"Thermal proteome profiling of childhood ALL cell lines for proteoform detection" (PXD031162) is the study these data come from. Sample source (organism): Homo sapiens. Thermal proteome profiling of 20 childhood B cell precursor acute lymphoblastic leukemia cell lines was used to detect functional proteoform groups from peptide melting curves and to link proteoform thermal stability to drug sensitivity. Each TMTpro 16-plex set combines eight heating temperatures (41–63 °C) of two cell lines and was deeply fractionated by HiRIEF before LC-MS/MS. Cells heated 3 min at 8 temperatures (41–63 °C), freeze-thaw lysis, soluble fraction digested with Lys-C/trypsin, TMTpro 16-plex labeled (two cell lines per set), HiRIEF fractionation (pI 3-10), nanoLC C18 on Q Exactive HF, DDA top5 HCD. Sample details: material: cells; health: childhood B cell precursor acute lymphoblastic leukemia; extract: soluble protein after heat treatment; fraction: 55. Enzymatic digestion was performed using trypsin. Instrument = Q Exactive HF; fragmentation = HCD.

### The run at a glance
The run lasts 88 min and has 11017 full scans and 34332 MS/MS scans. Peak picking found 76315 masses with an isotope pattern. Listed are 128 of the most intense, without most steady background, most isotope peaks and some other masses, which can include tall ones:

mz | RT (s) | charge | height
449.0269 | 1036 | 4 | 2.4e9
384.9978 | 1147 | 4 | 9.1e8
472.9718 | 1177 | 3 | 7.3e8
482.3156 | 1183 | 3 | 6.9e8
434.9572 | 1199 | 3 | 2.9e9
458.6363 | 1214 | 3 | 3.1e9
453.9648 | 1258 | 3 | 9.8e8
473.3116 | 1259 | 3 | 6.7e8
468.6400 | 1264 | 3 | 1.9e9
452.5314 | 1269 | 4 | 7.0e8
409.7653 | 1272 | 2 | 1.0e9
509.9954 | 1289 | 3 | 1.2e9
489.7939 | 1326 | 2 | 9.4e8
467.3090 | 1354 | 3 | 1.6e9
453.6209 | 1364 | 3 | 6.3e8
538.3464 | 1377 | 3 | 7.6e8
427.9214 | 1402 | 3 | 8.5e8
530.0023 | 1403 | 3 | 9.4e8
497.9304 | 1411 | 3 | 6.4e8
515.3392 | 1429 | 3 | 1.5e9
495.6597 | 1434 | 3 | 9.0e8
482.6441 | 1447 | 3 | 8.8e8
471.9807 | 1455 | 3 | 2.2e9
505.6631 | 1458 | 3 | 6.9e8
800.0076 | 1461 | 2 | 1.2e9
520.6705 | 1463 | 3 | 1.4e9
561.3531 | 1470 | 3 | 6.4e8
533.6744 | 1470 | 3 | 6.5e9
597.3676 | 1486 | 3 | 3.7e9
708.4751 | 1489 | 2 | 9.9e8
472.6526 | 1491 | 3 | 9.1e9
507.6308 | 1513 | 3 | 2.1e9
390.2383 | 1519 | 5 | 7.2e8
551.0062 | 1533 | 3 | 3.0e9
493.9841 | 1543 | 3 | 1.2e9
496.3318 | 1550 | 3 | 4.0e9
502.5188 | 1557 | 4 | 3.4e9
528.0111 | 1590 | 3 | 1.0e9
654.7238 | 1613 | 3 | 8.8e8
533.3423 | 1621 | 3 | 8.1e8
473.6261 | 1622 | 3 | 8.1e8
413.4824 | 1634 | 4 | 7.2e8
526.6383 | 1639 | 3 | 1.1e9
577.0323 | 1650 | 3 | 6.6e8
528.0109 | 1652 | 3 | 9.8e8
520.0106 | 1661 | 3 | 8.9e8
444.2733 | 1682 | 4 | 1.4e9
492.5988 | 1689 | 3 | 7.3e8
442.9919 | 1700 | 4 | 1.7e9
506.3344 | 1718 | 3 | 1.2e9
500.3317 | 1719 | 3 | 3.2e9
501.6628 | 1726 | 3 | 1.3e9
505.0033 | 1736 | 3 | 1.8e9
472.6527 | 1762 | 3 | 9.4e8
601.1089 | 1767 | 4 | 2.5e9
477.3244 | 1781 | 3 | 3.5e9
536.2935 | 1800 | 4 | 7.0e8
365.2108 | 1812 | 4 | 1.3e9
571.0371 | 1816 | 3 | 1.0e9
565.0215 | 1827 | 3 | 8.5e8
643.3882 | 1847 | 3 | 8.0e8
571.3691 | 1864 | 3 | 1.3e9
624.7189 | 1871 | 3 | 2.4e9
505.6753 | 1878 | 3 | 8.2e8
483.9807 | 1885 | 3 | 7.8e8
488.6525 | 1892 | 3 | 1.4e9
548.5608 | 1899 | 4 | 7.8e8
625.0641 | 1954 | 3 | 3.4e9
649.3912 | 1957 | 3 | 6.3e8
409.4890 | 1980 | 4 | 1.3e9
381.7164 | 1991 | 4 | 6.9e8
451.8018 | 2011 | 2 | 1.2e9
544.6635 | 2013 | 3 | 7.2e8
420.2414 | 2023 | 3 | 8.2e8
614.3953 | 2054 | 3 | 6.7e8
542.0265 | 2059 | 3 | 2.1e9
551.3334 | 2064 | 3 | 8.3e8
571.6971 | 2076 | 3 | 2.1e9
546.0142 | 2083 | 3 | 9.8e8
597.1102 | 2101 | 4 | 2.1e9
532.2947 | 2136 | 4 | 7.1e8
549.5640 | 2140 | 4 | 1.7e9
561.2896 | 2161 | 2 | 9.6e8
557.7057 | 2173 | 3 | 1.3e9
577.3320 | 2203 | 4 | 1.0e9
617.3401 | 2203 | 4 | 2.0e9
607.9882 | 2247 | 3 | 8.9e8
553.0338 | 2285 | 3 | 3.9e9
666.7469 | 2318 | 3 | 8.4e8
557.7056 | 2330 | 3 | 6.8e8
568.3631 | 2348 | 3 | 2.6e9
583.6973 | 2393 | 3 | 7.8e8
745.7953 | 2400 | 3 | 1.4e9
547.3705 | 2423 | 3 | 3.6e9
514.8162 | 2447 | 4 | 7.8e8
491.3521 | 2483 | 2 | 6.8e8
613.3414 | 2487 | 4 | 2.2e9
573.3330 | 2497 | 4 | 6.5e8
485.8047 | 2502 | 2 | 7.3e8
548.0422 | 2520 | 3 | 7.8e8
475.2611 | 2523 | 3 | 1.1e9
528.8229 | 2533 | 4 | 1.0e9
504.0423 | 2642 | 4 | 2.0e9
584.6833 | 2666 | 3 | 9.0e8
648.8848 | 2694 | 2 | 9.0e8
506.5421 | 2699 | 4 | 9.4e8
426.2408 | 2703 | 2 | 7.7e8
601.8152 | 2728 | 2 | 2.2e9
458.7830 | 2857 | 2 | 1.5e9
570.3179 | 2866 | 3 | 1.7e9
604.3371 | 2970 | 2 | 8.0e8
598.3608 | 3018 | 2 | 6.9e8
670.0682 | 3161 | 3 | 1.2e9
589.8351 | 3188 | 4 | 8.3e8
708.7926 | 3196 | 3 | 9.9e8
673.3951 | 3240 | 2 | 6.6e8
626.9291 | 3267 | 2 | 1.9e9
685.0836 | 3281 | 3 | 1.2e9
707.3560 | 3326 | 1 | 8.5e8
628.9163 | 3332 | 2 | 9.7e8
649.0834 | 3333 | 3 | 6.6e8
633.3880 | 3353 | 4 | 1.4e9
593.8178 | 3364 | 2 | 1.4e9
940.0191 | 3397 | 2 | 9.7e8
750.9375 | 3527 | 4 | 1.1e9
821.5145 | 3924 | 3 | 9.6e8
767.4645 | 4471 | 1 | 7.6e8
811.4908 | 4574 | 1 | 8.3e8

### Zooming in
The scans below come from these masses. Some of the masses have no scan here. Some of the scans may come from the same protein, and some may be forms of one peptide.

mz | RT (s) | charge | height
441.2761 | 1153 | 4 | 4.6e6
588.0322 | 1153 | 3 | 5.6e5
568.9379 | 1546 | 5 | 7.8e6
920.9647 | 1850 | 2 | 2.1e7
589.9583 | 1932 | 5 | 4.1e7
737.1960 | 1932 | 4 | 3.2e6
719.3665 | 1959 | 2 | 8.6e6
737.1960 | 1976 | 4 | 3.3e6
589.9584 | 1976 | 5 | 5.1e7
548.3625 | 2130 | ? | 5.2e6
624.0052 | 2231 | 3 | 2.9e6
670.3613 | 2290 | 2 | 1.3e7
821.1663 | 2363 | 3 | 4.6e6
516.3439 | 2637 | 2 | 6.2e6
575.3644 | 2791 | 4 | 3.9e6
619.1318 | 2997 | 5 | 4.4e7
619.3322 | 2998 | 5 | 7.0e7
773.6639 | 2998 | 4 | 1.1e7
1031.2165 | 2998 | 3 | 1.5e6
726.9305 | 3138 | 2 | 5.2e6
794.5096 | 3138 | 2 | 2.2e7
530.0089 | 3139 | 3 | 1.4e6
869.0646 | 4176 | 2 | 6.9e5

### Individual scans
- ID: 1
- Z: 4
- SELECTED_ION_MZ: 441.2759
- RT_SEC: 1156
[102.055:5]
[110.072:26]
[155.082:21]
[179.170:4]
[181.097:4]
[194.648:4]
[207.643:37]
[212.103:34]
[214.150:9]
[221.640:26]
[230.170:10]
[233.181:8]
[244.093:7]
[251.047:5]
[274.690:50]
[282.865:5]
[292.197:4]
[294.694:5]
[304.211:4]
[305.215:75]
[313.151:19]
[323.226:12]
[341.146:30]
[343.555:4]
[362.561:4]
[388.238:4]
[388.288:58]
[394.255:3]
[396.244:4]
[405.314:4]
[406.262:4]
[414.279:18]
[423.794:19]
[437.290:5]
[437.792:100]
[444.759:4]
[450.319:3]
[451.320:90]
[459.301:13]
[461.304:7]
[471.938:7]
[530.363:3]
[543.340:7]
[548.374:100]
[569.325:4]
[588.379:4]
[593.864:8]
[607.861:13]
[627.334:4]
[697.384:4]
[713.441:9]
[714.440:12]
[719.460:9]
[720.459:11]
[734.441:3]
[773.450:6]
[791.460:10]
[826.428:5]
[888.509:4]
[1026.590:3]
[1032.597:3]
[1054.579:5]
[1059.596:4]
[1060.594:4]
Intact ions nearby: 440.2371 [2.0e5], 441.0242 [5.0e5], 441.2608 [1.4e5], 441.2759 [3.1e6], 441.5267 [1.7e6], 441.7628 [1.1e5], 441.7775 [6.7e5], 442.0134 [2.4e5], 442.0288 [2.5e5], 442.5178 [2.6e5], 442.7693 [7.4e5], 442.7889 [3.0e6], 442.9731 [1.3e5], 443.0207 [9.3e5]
Top hit: [TMTpro]-HK[TMTpro]PGGEPK[TMTpro]
Probability: 99%
Fragment assignments: 102.055 is Imm-E, 110.072 is Imm-H, 155.082 is int(PG), 212.103 is int(PGG), 221.640 is b1²⁺, 244.093 is int(GGE), 274.690 is y2²⁺, 292.197 is b2³⁺, 305.215 is intact tag, 341.146 is int(PGGE), 343.555 is b4³⁺, 362.561 is b5³⁺, 414.279 is a1, 437.792 is b2²⁺, 444.759 is y6²⁺, 451.320 is y1, 530.363 is y2-H2O, 543.340 is b5²⁺, 548.374 is y2, 607.861 is b6²⁺, 734.441 is y4, 773.450 is y5-H2O, 791.460 is y5, 888.509 is y6

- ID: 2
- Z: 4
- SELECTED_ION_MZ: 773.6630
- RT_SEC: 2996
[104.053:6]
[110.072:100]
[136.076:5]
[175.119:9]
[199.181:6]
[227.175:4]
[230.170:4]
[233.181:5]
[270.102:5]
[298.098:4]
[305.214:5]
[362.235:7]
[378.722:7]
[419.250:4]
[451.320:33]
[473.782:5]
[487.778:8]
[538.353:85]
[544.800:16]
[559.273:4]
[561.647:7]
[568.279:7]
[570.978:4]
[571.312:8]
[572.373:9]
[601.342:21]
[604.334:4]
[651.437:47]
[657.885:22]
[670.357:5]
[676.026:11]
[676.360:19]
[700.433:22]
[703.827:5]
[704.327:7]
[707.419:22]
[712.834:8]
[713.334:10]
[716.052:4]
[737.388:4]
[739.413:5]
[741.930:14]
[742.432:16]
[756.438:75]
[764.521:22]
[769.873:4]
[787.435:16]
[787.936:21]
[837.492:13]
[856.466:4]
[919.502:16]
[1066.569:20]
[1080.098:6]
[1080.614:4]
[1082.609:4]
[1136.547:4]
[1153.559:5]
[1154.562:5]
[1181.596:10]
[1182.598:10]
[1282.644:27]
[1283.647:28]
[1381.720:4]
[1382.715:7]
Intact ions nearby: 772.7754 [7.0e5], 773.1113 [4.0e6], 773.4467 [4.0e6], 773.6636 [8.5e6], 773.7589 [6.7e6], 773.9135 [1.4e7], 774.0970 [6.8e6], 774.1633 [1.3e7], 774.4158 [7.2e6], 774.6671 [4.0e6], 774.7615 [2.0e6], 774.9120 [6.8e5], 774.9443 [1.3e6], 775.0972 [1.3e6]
Top hit: [TMTpro]-GPLQHHNLLVC[Carbamidomethyl]HVTDFYPGSIQVR
Probability: 99%
Fragment assignments: 110.072 is Imm-H, 136.076 is Imm-Y, 175.119 is y1, 199.181 is int(LL-CO), 227.175 is int(LL), 270.102 is int(C[Carbamidomethyl]H-CO), 298.098 is int(C[Carbamidomethyl]H), 305.214 is intact tag, 362.235 is b1, 378.722 is y7²⁺, 419.250 is b5²⁺, 487.778 is b6²⁺, 544.800 is b7²⁺, 570.978 is b12³⁺, 571.312 is b12³⁺ isotope, 572.373 is b3, 601.342 is b8²⁺, 657.885 is b9²⁺, 676.026 is b15³⁺, 676.360 is b15³⁺ isotope, 700.433 is b4, 707.419 is b10²⁺, 739.413 is y7-NH3, 756.438 is y7, 787.435 is b11²⁺, 787.936 is b11²⁺ isotope, 837.492 is b5, 919.502 is y8, 1066.569 is y9, 1181.596 is y10, 1182.598 is y10 isotope, 1282.644 is y11, 1283.647 is y11 isotope, 1381.720 is y12, 1382.715 is y12 isotope

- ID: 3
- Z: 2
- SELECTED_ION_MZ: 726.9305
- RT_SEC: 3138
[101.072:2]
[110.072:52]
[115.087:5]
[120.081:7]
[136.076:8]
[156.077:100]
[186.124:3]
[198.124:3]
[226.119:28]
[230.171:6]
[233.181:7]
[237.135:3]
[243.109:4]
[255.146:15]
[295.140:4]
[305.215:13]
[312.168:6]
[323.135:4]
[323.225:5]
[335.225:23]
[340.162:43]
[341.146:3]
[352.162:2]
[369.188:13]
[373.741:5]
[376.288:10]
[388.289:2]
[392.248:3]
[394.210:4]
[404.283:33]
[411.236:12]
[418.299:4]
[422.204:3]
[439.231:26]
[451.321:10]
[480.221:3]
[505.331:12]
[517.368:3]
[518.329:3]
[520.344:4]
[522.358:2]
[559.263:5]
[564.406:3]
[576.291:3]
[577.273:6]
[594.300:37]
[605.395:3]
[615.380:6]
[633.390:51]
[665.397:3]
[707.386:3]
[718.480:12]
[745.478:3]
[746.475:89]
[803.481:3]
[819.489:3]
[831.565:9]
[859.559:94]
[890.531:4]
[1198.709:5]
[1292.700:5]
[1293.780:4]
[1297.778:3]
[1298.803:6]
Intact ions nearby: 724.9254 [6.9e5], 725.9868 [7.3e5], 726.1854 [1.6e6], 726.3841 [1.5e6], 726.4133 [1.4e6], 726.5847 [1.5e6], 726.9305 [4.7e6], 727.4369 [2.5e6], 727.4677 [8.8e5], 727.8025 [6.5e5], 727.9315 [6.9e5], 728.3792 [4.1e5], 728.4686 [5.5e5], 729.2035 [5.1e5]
Top hit: [TMTpro]-VTQLLPQNVH
Probability: 99%
Fragment assignments: 101.072 is Imm-Q, 110.072 is Imm-H, 156.077 is y1, 198.124 is int(PQ-CO), 226.119 is int(PQ), 237.135 is y2-H2O, 243.109 is int(QN), 255.146 is y2, 305.215 is intact tag, 340.162 is int(PQN), 352.162 is y3-NH3, 369.188 is y3, 376.288 is a1, 404.283 is b1, 439.231 is int(PQNV), 480.221 is y4-NH3, 505.331 is b2, 577.273 is y5-NH3, 594.300 is y5, 605.395 is a3, 615.380 is b3-H2O, 633.390 is b3, 707.386 is y6, 718.480 is a4, 746.475 is b4, 831.565 is a5, 859.559 is b5, 1198.709 is b8, 1297.778 is b9

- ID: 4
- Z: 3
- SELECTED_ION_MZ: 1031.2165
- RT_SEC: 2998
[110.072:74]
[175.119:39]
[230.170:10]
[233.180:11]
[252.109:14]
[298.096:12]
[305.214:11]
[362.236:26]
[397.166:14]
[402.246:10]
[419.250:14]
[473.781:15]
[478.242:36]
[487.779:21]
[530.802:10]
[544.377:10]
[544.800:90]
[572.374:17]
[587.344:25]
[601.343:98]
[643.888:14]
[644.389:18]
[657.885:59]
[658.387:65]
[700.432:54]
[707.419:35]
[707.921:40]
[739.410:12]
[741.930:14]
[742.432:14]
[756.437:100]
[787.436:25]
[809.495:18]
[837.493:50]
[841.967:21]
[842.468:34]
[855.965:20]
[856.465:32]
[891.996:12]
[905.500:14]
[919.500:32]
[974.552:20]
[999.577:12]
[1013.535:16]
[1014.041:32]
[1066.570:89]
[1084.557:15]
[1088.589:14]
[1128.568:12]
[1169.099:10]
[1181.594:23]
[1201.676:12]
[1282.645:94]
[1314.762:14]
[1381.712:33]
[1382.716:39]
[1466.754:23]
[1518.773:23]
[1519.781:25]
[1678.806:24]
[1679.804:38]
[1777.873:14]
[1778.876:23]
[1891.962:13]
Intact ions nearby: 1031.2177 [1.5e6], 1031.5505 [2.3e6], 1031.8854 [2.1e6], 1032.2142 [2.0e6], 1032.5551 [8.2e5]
The same neutral mass as scan 2, in a different charge state and at about the same time. The peaks in common include scan 2's b11²⁺, y1, y7, y8, y9, y10, y11 and y12.
Top hit: [TMTpro]-GPLQHHNLLVC[Carbamidomethyl]HVTDFYPGSIQVR
Probability: 99%
Fragment assignments: 110.072 is Imm-H, 175.119 is y1, 252.109 is int(HN), 298.096 is int(C[Carbamidomethyl]H), 305.214 is intact tag, 362.236 is b1, 397.166 is int(VC[Carbamidomethyl]H), 402.246 is y3, 419.250 is b5²⁺, 487.779 is b6²⁺, 544.377 is a3, 544.800 is b7²⁺, 572.374 is b3, 601.343 is b8²⁺, 657.885 is b9²⁺, 658.387 is b9²⁺ isotope, 700.432 is b4, 707.419 is b10²⁺, 707.921 is b10²⁺ isotope, 739.410 is y7-NH3, 756.437 is y7, 787.436 is b11²⁺, 809.495 is a5, 837.493 is b5, 855.965 is b12²⁺, 856.465 is b12²⁺ isotope, 905.500 is b13²⁺, 919.500 is y8, 974.552 is b6, 1013.535 is b15²⁺, 1014.041 is b15²⁺ isotope, 1066.570 is y9, 1088.589 is b7, 1181.594 is y10, 1201.676 is b8, 1282.645 is y11, 1314.762 is b9, 1381.712 is y12, 1382.716 is y12 isotope, 1518.773 is y13, 1519.781 is y13 isotope, 1678.806 is y14, 1679.804 is y14 isotope, 1777.873 is y15, 1778.876 is y15 isotope

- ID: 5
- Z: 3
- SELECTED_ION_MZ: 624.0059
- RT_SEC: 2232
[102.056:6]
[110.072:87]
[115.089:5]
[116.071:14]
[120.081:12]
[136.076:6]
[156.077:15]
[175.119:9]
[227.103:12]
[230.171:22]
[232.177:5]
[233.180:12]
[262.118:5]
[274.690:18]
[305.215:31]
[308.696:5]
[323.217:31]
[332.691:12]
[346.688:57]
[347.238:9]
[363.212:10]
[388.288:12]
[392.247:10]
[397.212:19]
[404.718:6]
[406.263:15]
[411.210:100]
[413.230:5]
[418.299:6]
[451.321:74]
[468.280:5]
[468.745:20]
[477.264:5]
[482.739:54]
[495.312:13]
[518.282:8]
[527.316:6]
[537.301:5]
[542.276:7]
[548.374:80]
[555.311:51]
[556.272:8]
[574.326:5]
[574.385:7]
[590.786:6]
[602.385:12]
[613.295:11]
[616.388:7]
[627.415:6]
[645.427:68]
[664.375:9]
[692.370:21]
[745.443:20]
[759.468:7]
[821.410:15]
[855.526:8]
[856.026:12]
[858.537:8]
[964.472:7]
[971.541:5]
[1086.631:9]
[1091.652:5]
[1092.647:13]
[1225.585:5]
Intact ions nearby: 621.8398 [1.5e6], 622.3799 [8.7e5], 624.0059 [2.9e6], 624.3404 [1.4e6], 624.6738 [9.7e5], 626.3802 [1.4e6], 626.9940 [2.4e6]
Top hit: [TMTpro]-SYHEE[Methyl]FNPPK[TMTpro]
Probability: 90%
Fragment assignments: 102.056 is Imm-E, 110.072 is Imm-H, 120.081 is Imm-F, 136.076 is Imm-Y, 262.118 is int(FN), 274.690 is y2²⁺, 305.215 is intact tag, 323.217 is y3²⁺, 346.688 is b3²⁺, 392.247 is b1, 411.210 is b4²⁺, 451.321 is y1, 482.739 is b5²⁺, 527.316 is a2, 537.301 is b2-H2O, 548.374 is y2, 555.311 is b2, 556.272 is b6²⁺, 613.295 is b7²⁺, 627.415 is y3-H2O, 645.427 is y3, 664.375 is a3, 692.370 is b3, 759.468 is y4, 821.410 is b4, 964.472 is b5, 1225.585 is b7

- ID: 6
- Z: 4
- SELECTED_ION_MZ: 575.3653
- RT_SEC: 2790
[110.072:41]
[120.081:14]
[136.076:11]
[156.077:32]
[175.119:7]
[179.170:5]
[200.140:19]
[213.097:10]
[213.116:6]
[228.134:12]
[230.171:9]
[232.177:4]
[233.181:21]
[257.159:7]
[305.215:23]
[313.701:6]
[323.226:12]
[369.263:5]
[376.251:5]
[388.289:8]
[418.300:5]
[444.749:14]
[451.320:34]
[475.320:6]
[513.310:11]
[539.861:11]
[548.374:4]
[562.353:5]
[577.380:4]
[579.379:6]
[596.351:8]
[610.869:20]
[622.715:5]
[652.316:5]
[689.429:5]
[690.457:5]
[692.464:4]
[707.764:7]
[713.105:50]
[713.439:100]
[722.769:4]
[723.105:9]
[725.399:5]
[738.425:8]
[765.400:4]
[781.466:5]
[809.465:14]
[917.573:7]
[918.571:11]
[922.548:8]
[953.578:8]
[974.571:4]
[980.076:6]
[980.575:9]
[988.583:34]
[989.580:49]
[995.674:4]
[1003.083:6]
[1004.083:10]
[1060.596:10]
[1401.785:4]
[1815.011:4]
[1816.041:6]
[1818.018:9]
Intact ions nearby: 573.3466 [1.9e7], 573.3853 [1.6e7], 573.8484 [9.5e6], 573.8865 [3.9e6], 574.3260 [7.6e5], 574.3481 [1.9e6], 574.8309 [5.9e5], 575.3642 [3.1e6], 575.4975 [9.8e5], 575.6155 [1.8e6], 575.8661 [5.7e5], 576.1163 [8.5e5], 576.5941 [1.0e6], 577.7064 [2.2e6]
Top hit: [TMTpro]-K[TMTpro]IIDSVRGELQK[TMTpro]
Probability: 85%
Not ruled out: another sequence or form (15%)
Fragment assignments: 305.215 is intact tag, 369.263 is b1²⁺, 451.320 is y1, 539.861 is b4²⁺, 562.353 is y2-NH3, 579.379 is y2, 610.869 is y8²⁺, 692.464 is y3, 781.466 is y11²⁺

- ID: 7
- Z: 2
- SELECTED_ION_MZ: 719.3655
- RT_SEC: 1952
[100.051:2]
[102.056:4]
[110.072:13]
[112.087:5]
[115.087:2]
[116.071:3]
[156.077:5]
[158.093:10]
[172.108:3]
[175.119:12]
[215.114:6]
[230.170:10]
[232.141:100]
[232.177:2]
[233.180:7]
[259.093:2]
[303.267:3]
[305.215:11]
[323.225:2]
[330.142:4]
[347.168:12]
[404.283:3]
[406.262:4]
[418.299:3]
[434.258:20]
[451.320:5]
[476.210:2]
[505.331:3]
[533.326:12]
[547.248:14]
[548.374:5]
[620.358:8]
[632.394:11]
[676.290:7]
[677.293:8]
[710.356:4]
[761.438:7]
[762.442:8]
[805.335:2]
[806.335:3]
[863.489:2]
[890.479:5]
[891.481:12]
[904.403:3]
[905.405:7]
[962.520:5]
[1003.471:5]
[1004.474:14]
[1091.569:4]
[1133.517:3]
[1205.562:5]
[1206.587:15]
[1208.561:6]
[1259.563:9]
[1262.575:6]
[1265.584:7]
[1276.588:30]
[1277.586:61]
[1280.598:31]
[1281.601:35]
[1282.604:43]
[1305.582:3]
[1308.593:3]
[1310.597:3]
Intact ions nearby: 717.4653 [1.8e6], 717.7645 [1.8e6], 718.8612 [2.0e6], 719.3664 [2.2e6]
Top hit: [TMTpro]-ERDSGLEDGR
Probability: 55%
Not ruled out: another sequence or form (45%)
Fragment assignments: 102.056 is Imm-E, 112.087 is Imm-R-NH3, 158.093 is y1-NH3, 175.119 is y1, 215.114 is y2-NH3, 232.141 is y2, 305.215 is intact tag, 330.142 is y3-NH3, 347.168 is y3, 406.262 is a1, 434.258 is b1, 476.210 is y4, 710.356 is p-H2O²⁺, 962.520 is b6, 1004.474 is y9, 1091.569 is b7, 1206.587 is b8

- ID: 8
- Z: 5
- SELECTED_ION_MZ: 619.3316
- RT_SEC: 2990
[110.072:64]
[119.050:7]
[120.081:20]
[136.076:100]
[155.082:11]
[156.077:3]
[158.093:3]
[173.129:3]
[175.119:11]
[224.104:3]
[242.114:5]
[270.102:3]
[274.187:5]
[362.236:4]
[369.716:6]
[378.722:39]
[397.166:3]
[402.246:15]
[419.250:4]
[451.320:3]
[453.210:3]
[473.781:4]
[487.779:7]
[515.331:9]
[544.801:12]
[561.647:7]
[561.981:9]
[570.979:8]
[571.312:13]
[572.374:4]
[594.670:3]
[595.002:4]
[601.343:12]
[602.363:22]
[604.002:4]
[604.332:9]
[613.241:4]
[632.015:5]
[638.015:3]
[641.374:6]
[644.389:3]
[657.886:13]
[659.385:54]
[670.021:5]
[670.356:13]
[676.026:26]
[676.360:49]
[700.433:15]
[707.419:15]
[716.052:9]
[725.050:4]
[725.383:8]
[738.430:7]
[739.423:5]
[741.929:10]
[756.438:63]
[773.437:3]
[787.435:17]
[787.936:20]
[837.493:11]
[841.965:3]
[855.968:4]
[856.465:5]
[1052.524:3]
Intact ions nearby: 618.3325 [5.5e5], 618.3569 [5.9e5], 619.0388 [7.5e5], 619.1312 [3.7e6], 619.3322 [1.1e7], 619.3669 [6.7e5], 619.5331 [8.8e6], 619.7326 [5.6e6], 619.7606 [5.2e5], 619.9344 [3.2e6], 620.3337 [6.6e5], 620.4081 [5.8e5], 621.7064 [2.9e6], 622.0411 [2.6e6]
Top hit: [TMTpro]-GPLQHHNLLVC[Carbamidomethyl]HVTDFYPGSIQVR with an M+1 precursor
Probability: 99%
Fragment assignments: 110.072 is Imm-H, 120.081 is Imm-F, 136.076 is Imm-Y, 155.082 is int(PG), 158.093 is y1-NH3, 175.119 is y1, 224.104 is int(PGS-H2O), 242.114 is int(PGS), 274.187 is y2, 362.236 is b1, 369.716 is y7-H2O²⁺, 378.722 is y7²⁺, 397.166 is int(VC[Carbamidomethyl]H), 402.246 is y3, 419.250 is b5²⁺, 453.210 is int(HVTD), 487.779 is b6²⁺, 515.331 is y4, 544.801 is b7²⁺, 570.979 is b12³⁺, 571.312 is b12³⁺ isotope, 572.374 is b3, 601.343 is b8²⁺, 602.363 is y5, 604.002 is b13³⁺, 604.332 is b13³⁺ isotope, 641.374 is y6-H2O, 657.886 is b9²⁺, 659.385 is y6, 676.026 is b15³⁺, 676.360 is b15³⁺ isotope, 700.433 is b4, 707.419 is b10²⁺, 725.050 is b16³⁺, 725.383 is b16³⁺ isotope, 738.430 is y7-H2O, 756.438 is y7, 787.435 is b11²⁺, 787.936 is b11²⁺ isotope, 837.493 is b5, 855.968 is b12²⁺, 856.465 is b12²⁺ isotope

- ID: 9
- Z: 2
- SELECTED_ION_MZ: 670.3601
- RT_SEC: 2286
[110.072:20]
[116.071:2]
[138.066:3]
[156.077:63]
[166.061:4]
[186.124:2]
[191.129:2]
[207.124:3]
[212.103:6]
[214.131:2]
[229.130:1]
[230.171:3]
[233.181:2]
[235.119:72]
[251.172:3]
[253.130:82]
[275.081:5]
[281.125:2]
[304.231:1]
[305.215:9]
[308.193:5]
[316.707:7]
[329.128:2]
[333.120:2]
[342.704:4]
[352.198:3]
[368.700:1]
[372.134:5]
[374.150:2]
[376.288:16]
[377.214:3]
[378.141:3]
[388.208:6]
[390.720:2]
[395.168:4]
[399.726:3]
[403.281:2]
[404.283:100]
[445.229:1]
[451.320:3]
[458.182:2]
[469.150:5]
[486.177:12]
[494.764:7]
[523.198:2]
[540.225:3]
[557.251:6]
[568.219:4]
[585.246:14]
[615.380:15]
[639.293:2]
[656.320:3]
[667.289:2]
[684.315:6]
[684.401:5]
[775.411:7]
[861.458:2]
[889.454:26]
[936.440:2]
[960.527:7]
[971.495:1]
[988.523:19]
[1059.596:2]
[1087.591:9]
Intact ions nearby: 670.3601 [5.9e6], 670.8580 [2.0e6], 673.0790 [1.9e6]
Top hit: [TMTpro]-VPNC[Carbamidomethyl]NVVPH
Probability: 99%
Fragment assignments: 110.072 is Imm-H, 138.066 is y1-H2O, 156.077 is y1, 212.103 is int(PN), 235.119 is y2-H2O, 253.130 is y2, 275.081 is int(NC[Carbamidomethyl]), 305.215 is intact tag, 352.198 is y3, 372.134 is int(PNC[Carbamidomethyl]), 374.150 is int(C[Carbamidomethyl]NV), 376.288 is a1, 404.283 is b1, 486.177 is int(PNC[Carbamidomethyl]N), 585.246 is int(PNC[Carbamidomethyl]NV), 615.380 is b3, 684.315 is int(PNC[Carbamidomethyl]NVV), 775.411 is b4, 861.458 is a5, 889.454 is b5, 936.440 is y8, 960.527 is a6, 971.495 is b6-NH3, 988.523 is b6, 1059.596 is a7, 1087.591 is b7

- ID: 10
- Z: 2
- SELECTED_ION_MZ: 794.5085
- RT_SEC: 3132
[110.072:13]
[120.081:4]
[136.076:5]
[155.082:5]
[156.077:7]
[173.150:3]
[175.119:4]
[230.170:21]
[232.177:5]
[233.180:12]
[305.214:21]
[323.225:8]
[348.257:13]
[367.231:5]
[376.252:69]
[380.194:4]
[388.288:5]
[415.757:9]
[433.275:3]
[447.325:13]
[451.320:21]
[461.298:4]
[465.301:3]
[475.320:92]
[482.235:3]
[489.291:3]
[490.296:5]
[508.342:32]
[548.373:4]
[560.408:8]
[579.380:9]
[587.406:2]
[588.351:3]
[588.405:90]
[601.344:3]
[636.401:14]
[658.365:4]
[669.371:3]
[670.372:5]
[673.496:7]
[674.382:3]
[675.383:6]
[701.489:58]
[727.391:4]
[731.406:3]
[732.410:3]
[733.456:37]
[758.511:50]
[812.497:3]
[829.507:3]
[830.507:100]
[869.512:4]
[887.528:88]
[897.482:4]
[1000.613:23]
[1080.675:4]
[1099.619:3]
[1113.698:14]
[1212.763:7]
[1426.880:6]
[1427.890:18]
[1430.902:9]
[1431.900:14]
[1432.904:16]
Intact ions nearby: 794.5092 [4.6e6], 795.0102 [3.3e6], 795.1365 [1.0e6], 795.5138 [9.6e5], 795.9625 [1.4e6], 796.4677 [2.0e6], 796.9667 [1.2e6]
Top hit: [TMTpro]-AVLLGPPGAGK[TMTpro]
Probability: 99%
Fragment assignments: 155.082 is int(GP), 305.214 is intact tag, 348.257 is a1, 367.231 is y5²⁺, 376.252 is b1, 380.194 is int(PPGAG), 415.757 is y6²⁺, 447.325 is a2, 451.320 is y1, 475.320 is b2, 508.342 is y2, 560.408 is a3, 579.380 is y3, 588.405 is b3, 636.401 is y4, 673.496 is a4, 701.489 is b4, 733.456 is y5, 758.511 is b5, 830.507 is y6, 887.528 is y7, 1000.613 is y8, 1080.675 is b9, 1113.698 is y9, 1212.763 is y10

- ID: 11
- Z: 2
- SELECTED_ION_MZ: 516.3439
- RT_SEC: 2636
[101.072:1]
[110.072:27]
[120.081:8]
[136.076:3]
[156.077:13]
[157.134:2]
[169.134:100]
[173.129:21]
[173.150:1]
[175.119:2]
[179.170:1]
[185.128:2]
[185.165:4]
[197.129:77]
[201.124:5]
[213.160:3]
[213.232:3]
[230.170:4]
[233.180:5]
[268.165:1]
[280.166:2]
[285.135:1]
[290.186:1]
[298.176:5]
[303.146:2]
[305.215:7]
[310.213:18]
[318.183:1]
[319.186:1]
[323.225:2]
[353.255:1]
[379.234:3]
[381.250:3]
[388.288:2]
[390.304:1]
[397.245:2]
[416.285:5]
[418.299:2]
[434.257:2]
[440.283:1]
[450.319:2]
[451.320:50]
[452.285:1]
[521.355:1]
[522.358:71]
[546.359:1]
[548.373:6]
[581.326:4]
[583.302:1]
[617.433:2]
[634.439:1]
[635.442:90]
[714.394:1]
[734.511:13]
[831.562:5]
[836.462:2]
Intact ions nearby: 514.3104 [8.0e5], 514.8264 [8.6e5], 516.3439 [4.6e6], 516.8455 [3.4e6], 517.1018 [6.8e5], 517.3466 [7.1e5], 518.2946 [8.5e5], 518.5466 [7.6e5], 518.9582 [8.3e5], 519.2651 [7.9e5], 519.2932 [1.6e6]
Top hit: SIPVLAK[TMTpro]
Probability: 50%
Not ruled out: SLPVLAK[TMTpro] (50%)
Fragment assignments, taking the likeliest candidate: 157.134 is int(LA-CO), 169.134 is int(PV-CO), 173.129 is a2, 185.128 is int(LA), 185.165 is int(VL-CO), 197.129 is int(PV), 201.124 is b2, 213.160 is int(VL), 280.166 is b3-H2O, 298.176 is b3, 305.215 is intact tag, 310.213 is int(IPV), 379.234 is b4-H2O, 381.250 is int(PVLA), 397.245 is b4, 416.285 is y5²⁺, 451.320 is y1, 522.358 is y2, 617.433 is y3-H2O, 635.442 is y3, 734.511 is y4, 831.562 is y5

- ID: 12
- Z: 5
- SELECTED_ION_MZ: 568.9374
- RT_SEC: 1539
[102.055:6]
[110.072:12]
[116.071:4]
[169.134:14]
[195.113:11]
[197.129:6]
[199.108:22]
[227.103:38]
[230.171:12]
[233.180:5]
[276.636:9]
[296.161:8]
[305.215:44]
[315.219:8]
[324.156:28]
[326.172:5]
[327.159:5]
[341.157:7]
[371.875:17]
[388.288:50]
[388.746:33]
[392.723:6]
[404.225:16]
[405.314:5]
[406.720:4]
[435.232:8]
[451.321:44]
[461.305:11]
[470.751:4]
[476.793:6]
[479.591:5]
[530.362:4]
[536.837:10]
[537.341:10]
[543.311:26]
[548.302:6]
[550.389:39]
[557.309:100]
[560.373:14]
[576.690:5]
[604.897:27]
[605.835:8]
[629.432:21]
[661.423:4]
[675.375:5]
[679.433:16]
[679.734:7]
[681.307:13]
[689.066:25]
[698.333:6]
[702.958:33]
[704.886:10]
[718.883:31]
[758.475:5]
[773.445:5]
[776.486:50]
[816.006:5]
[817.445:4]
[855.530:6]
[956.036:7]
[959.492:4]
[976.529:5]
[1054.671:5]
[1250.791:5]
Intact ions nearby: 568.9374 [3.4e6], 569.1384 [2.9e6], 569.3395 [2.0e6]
Top hit: GRHNSEK[TMTpro]PPEPVK[TMTpro]PEVK[TMTpro]
Probability: 99%
Fragment assignments: 102.055 is Imm-E, 110.072 is Imm-H, 169.134 is int(PV-CO), 195.113 is int(PP), 197.129 is int(PV), 199.108 is int(PE-CO), 227.103 is int(PE), 276.636 is b5²⁺, 305.215 is intact tag, 324.156 is int(PPE), 326.172 is int(EPV), 341.157 is b6²⁺, 371.875 is b7³⁺, 388.746 is y4²⁺, 404.225 is b8³⁺, 451.321 is y1, 479.591 is b10³⁺, 530.362 is int(K[TMTpro]P), 548.302 is b7-H2O²⁺, 550.389 is y2, 557.309 is b7²⁺, 576.690 is y10³⁺, 604.897 is y5²⁺, 605.835 is b8²⁺, 629.432 is int(PVK[TMTpro]), 661.423 is y3-H2O, 679.433 is y3, 681.307 is b6, 689.066 is b13³⁺, 702.958 is y7²⁺, 718.883 is b10²⁺, 758.475 is y4-H2O, 776.486 is y4, 816.006 is y9²⁺, 855.530 is y10-H2O²⁺

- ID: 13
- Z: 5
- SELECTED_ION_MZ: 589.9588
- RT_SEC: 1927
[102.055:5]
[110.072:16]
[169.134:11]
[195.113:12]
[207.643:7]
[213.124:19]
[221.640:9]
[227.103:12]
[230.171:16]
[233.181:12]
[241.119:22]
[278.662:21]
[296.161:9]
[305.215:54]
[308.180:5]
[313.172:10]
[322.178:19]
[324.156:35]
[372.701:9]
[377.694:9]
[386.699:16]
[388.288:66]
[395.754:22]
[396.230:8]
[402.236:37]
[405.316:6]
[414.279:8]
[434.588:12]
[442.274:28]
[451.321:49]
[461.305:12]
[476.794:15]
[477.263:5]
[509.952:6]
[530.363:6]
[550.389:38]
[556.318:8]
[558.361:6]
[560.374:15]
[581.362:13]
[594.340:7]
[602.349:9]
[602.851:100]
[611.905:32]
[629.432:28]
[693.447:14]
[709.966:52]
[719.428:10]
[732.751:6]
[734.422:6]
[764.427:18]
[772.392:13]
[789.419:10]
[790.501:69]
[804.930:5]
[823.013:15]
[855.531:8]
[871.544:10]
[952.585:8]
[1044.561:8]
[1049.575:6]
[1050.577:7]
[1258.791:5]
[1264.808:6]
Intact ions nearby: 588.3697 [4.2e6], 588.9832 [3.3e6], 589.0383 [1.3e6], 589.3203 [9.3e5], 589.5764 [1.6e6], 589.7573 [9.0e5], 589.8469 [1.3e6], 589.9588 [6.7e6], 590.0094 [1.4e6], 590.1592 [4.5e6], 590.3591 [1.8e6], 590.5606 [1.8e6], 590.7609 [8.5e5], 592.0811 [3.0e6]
Top hit: [TMTpro]-HNSEK[TMTpro]PPEPVK[TMTpro]PE[Methyl]VK[TMTpro]
Probability: 90%
Fragment assignments: 102.055 is Imm-E, 110.072 is Imm-H, 195.113 is int(PP), 213.124 is int(PE[Methyl]-CO), 221.640 is b1²⁺, 227.103 is int(PE), 241.119 is int(PE[Methyl]), 278.662 is b2²⁺, 305.215 is intact tag, 313.172 is b3-H2O²⁺, 322.178 is b3²⁺, 324.156 is int(PPE), 377.694 is b4-H2O²⁺, 386.699 is b4²⁺, 395.754 is y4²⁺, 402.236 is b5³⁺, 414.279 is a1, 434.588 is b6³⁺, 442.274 is b1, 451.321 is y1, 509.952 is b8³⁺, 530.363 is int(K[TMTpro]P), 550.389 is y2, 556.318 is b2, 581.362 is y10³⁺, 594.340 is b5-NH3²⁺, 602.851 is b5²⁺, 611.905 is y5²⁺, 629.432 is int(PVK[TMTpro]), 693.447 is y3, 709.966 is y7²⁺, 719.428 is b11³⁺, 764.427 is b8²⁺, 772.392 is b4, 790.501 is y4, 823.013 is y9²⁺, 855.531 is int(PEPVK[TMTpro]), 871.544 is y10²⁺, 952.585 is int(PPEPVK[TMTpro])

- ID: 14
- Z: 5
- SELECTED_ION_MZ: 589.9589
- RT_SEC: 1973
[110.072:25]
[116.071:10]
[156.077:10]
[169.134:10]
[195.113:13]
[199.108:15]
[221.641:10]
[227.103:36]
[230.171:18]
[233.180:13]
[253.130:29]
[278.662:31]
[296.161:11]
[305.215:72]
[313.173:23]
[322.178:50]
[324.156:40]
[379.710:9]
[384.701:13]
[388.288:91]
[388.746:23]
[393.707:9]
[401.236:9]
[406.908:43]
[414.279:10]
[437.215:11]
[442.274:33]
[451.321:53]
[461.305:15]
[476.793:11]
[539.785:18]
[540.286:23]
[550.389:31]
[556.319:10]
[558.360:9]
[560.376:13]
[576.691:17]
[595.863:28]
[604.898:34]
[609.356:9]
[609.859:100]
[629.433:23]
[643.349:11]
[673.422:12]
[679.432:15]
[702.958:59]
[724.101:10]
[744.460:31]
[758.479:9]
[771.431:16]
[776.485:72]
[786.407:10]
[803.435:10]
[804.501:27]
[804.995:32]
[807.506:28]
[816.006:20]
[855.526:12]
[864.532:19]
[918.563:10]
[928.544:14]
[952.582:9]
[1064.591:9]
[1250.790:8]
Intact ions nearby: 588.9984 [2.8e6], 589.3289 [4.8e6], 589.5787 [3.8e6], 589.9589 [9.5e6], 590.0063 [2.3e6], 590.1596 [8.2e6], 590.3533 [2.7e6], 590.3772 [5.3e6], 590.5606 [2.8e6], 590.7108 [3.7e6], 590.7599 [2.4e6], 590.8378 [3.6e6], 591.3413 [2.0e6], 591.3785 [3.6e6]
The same precursor as scan 13. A modification may sit on another residue here, which would move the fragments between the two sites. The peaks in common include that scan's b1, b1²⁺, b2, b2²⁺, b3²⁺, y1 and y2.
Top hit: [TMTpro]-HNSE[Methyl]K[TMTpro]PPEPVK[TMTpro]PEVK[TMTpro]
Probability: 90%
Fragment assignments: 110.072 is Imm-H, 195.113 is int(PP), 199.108 is int(PE-CO), 221.641 is b1²⁺, 227.103 is int(PE), 278.662 is b2²⁺, 305.215 is intact tag, 313.173 is b3-H2O²⁺, 322.178 is b3²⁺, 324.156 is int(PPE), 384.701 is b4-H2O²⁺, 388.746 is y4²⁺, 393.707 is b4²⁺, 406.908 is b5³⁺, 414.279 is a1, 442.274 is b1, 451.321 is y1, 550.389 is y2, 556.319 is b2, 576.691 is y10³⁺, 604.898 is y5²⁺, 609.859 is b5²⁺, 629.433 is int(PVK[TMTpro]), 643.349 is b3, 673.422 is int(E[Methyl]K[TMTpro]P), 679.432 is y3, 702.958 is y7²⁺, 724.101 is b11³⁺, 758.479 is y4-H2O, 771.431 is b8²⁺, 776.485 is y4, 786.407 is b4, 816.006 is y9²⁺, 855.526 is y10-H2O²⁺, 864.532 is y10²⁺, 952.582 is int(PPEPVK[TMTpro])

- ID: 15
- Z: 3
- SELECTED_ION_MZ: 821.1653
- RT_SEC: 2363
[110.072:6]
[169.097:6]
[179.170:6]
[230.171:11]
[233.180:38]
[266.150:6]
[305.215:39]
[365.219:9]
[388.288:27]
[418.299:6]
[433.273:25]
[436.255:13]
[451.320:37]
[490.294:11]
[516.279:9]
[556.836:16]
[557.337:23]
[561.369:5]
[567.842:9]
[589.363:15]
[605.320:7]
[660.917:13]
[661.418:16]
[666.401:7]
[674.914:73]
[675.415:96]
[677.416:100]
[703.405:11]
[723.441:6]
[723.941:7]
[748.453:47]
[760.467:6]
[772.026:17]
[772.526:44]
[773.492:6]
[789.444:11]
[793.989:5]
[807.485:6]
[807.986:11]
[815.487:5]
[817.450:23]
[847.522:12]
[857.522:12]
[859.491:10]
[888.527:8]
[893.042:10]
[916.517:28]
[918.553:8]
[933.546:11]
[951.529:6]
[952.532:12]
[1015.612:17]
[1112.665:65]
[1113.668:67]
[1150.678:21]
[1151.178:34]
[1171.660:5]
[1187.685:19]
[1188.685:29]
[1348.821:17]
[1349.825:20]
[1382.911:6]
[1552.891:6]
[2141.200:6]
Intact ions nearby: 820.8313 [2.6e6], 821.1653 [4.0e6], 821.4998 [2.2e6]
Top hit: [TMTpro]-QGVNNVK[TMTpro]PPAVAPEK[TMTpro] with an M+1 precursor
Probability: 99%
Fragment assignments: 169.097 is int(PA), 266.150 is int(PPA), 305.215 is intact tag, 365.219 is int(PPAV), 433.273 is b1, 436.255 is int(PPAVA), 451.320 is y1, 490.294 is b2, 556.836 is y8²⁺, 557.337 is y8²⁺ isotope, 561.369 is a3, 589.363 is b3, 666.401 is b7-NH3²⁺, 674.914 is b7²⁺, 675.415 is a4, 677.416 is y3, 703.405 is b4, 723.441 is b8²⁺, 723.941 is b8²⁺ isotope, 748.453 is y4, 760.467 is int(NNVK[TMTpro]), 807.485 is b10²⁺, 807.986 is b10²⁺ isotope, 817.450 is b5, 847.522 is y5, 888.527 is a6, 916.517 is b6, 918.553 is y6, 1015.612 is y7, 1112.665 is y8, 1113.668 is y8 isotope, 1348.821 is b7, 1349.825 is b7 isotope

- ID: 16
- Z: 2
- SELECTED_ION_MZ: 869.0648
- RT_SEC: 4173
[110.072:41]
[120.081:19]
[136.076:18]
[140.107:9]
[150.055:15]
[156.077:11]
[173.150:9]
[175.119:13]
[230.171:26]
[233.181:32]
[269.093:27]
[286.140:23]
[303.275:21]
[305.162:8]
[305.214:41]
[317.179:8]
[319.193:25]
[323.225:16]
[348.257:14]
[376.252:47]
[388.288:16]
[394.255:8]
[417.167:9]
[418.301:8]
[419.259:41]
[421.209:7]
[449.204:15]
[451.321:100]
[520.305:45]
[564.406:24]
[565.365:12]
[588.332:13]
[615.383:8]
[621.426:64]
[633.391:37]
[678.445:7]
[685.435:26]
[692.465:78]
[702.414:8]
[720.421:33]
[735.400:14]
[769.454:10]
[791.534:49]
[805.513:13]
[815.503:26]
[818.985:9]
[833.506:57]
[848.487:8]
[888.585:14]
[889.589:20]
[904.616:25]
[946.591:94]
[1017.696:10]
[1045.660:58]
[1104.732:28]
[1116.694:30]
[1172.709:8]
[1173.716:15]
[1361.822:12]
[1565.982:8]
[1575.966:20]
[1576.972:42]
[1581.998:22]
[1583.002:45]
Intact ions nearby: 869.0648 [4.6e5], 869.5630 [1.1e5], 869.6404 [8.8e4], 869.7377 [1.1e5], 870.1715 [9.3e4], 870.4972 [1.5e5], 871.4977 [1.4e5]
Top hit: [TMTpro]-NTISLLVAGLK[TMTpro]
Probability: 99%
Fragment assignments: 305.214 is intact tag, 419.259 is b1, 451.321 is y1, 520.305 is b2, 564.406 is y2, 615.383 is b3-H2O, 621.426 is y3, 633.391 is b3, 692.465 is y4, 702.414 is b4-H2O, 720.421 is b4, 791.534 is y5, 805.513 is a5, 815.503 is b5-H2O, 833.506 is b5, 904.616 is y6, 946.591 is b6, 1017.696 is y7, 1045.660 is b7, 1104.732 is y8, 1116.694 is b8, 1173.716 is b9

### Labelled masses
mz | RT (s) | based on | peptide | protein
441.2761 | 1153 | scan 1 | [TMTpro]-HK[TMTpro]PGGEPK[TMTpro] | DYNC1H1
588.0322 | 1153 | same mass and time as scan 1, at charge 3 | [TMTpro]-HK[TMTpro]PGGEPK[TMTpro] | DYNC1H1
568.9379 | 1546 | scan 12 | GRHNSEK[TMTpro]PPEPVK[TMTpro]PEVK[TMTpro] | CHORDC1
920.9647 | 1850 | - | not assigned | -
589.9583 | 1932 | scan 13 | [TMTpro]-HNSEK[TMTpro]PPEPVK[TMTpro]PE[Methyl]VK[TMTpro] | CHORDC1
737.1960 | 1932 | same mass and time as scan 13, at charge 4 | [TMTpro]-HNSEK[TMTpro]PPEPVK[TMTpro]PE[Methyl]VK[TMTpro] | CHORDC1
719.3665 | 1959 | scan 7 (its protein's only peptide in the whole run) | [TMTpro]-ERDSGLEDGR (uncertain) | SLC4A10, if the peptide is right (rests on one peptide)
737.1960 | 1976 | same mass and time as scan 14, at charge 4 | [TMTpro]-HNSE[Methyl]K[TMTpro]PPEPVK[TMTpro]PEVK[TMTpro] | CHORDC1
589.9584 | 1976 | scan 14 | [TMTpro]-HNSE[Methyl]K[TMTpro]PPEPVK[TMTpro]PEVK[TMTpro] | CHORDC1
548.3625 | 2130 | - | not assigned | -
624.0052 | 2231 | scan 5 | [TMTpro]-SYHEE[Methyl]FNPPK[TMTpro] | AK2
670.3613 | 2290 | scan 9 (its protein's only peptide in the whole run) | [TMTpro]-VPNC[Carbamidomethyl]NVVPH | UBA3 (rests on one peptide)
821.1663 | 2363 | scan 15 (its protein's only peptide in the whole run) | [TMTpro]-QGVNNVK[TMTpro]PPAVAPEK[TMTpro] with an M+1 precursor | ZNF114 (rests on one peptide)
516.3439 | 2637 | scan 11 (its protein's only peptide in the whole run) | SIPVLAK[TMTpro] (I or L uncertain) | UBE2V2 (or a close relative) (rests on one peptide)
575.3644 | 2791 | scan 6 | [TMTpro]-K[TMTpro]IIDSVRGELQK[TMTpro] | DYNC1H1
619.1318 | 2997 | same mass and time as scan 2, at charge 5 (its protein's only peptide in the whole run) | [TMTpro]-GPLQHHNLLVC[Carbamidomethyl]HVTDFYPGSIQVR | HLA-DPB1 (rests on one peptide)
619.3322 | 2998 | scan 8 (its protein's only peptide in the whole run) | [TMTpro]-GPLQHHNLLVC[Carbamidomethyl]HVTDFYPGSIQVR with an M+1 precursor | HLA-DPB1 (rests on one peptide)
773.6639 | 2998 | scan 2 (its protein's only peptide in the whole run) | [TMTpro]-GPLQHHNLLVC[Carbamidomethyl]HVTDFYPGSIQVR | HLA-DPB1 (rests on one peptide)
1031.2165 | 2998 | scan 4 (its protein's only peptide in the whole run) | [TMTpro]-GPLQHHNLLVC[Carbamidomethyl]HVTDFYPGSIQVR | HLA-DPB1 (rests on one peptide)
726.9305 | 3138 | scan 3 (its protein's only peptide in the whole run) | [TMTpro]-VTQLLPQNVH | TTF2 (rests on one peptide)
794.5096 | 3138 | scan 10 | [TMTpro]-AVLLGPPGAGK[TMTpro] | AK2
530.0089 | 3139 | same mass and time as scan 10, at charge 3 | [TMTpro]-AVLLGPPGAGK[TMTpro] | AK2
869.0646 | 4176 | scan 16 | [TMTpro]-NTISLLVAGLK[TMTpro] | DYNC1H1

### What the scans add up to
- Scans 1, 6 and 16: 3 peptides of Cytoplasmic dynein 1 heavy chain 1 (DYNC1H1, Q14204). These scans cover residues 799-809, 947-954 and 2286-2297 of its 4646 residues.
- Scans 5 and 10: 2 peptides of Adenylate kinase 2, mitochondrial (AK2, P54819). These scans cover residues 18-28 and 151-160 of its 239 residues.
- Scans 12, 13 and 14: 2 peptides of Cysteine and histidine-rich domain-containing protein 1 (CHORDC1, Q9UHD1). These scans cover residues 62-78 of its 332 residues.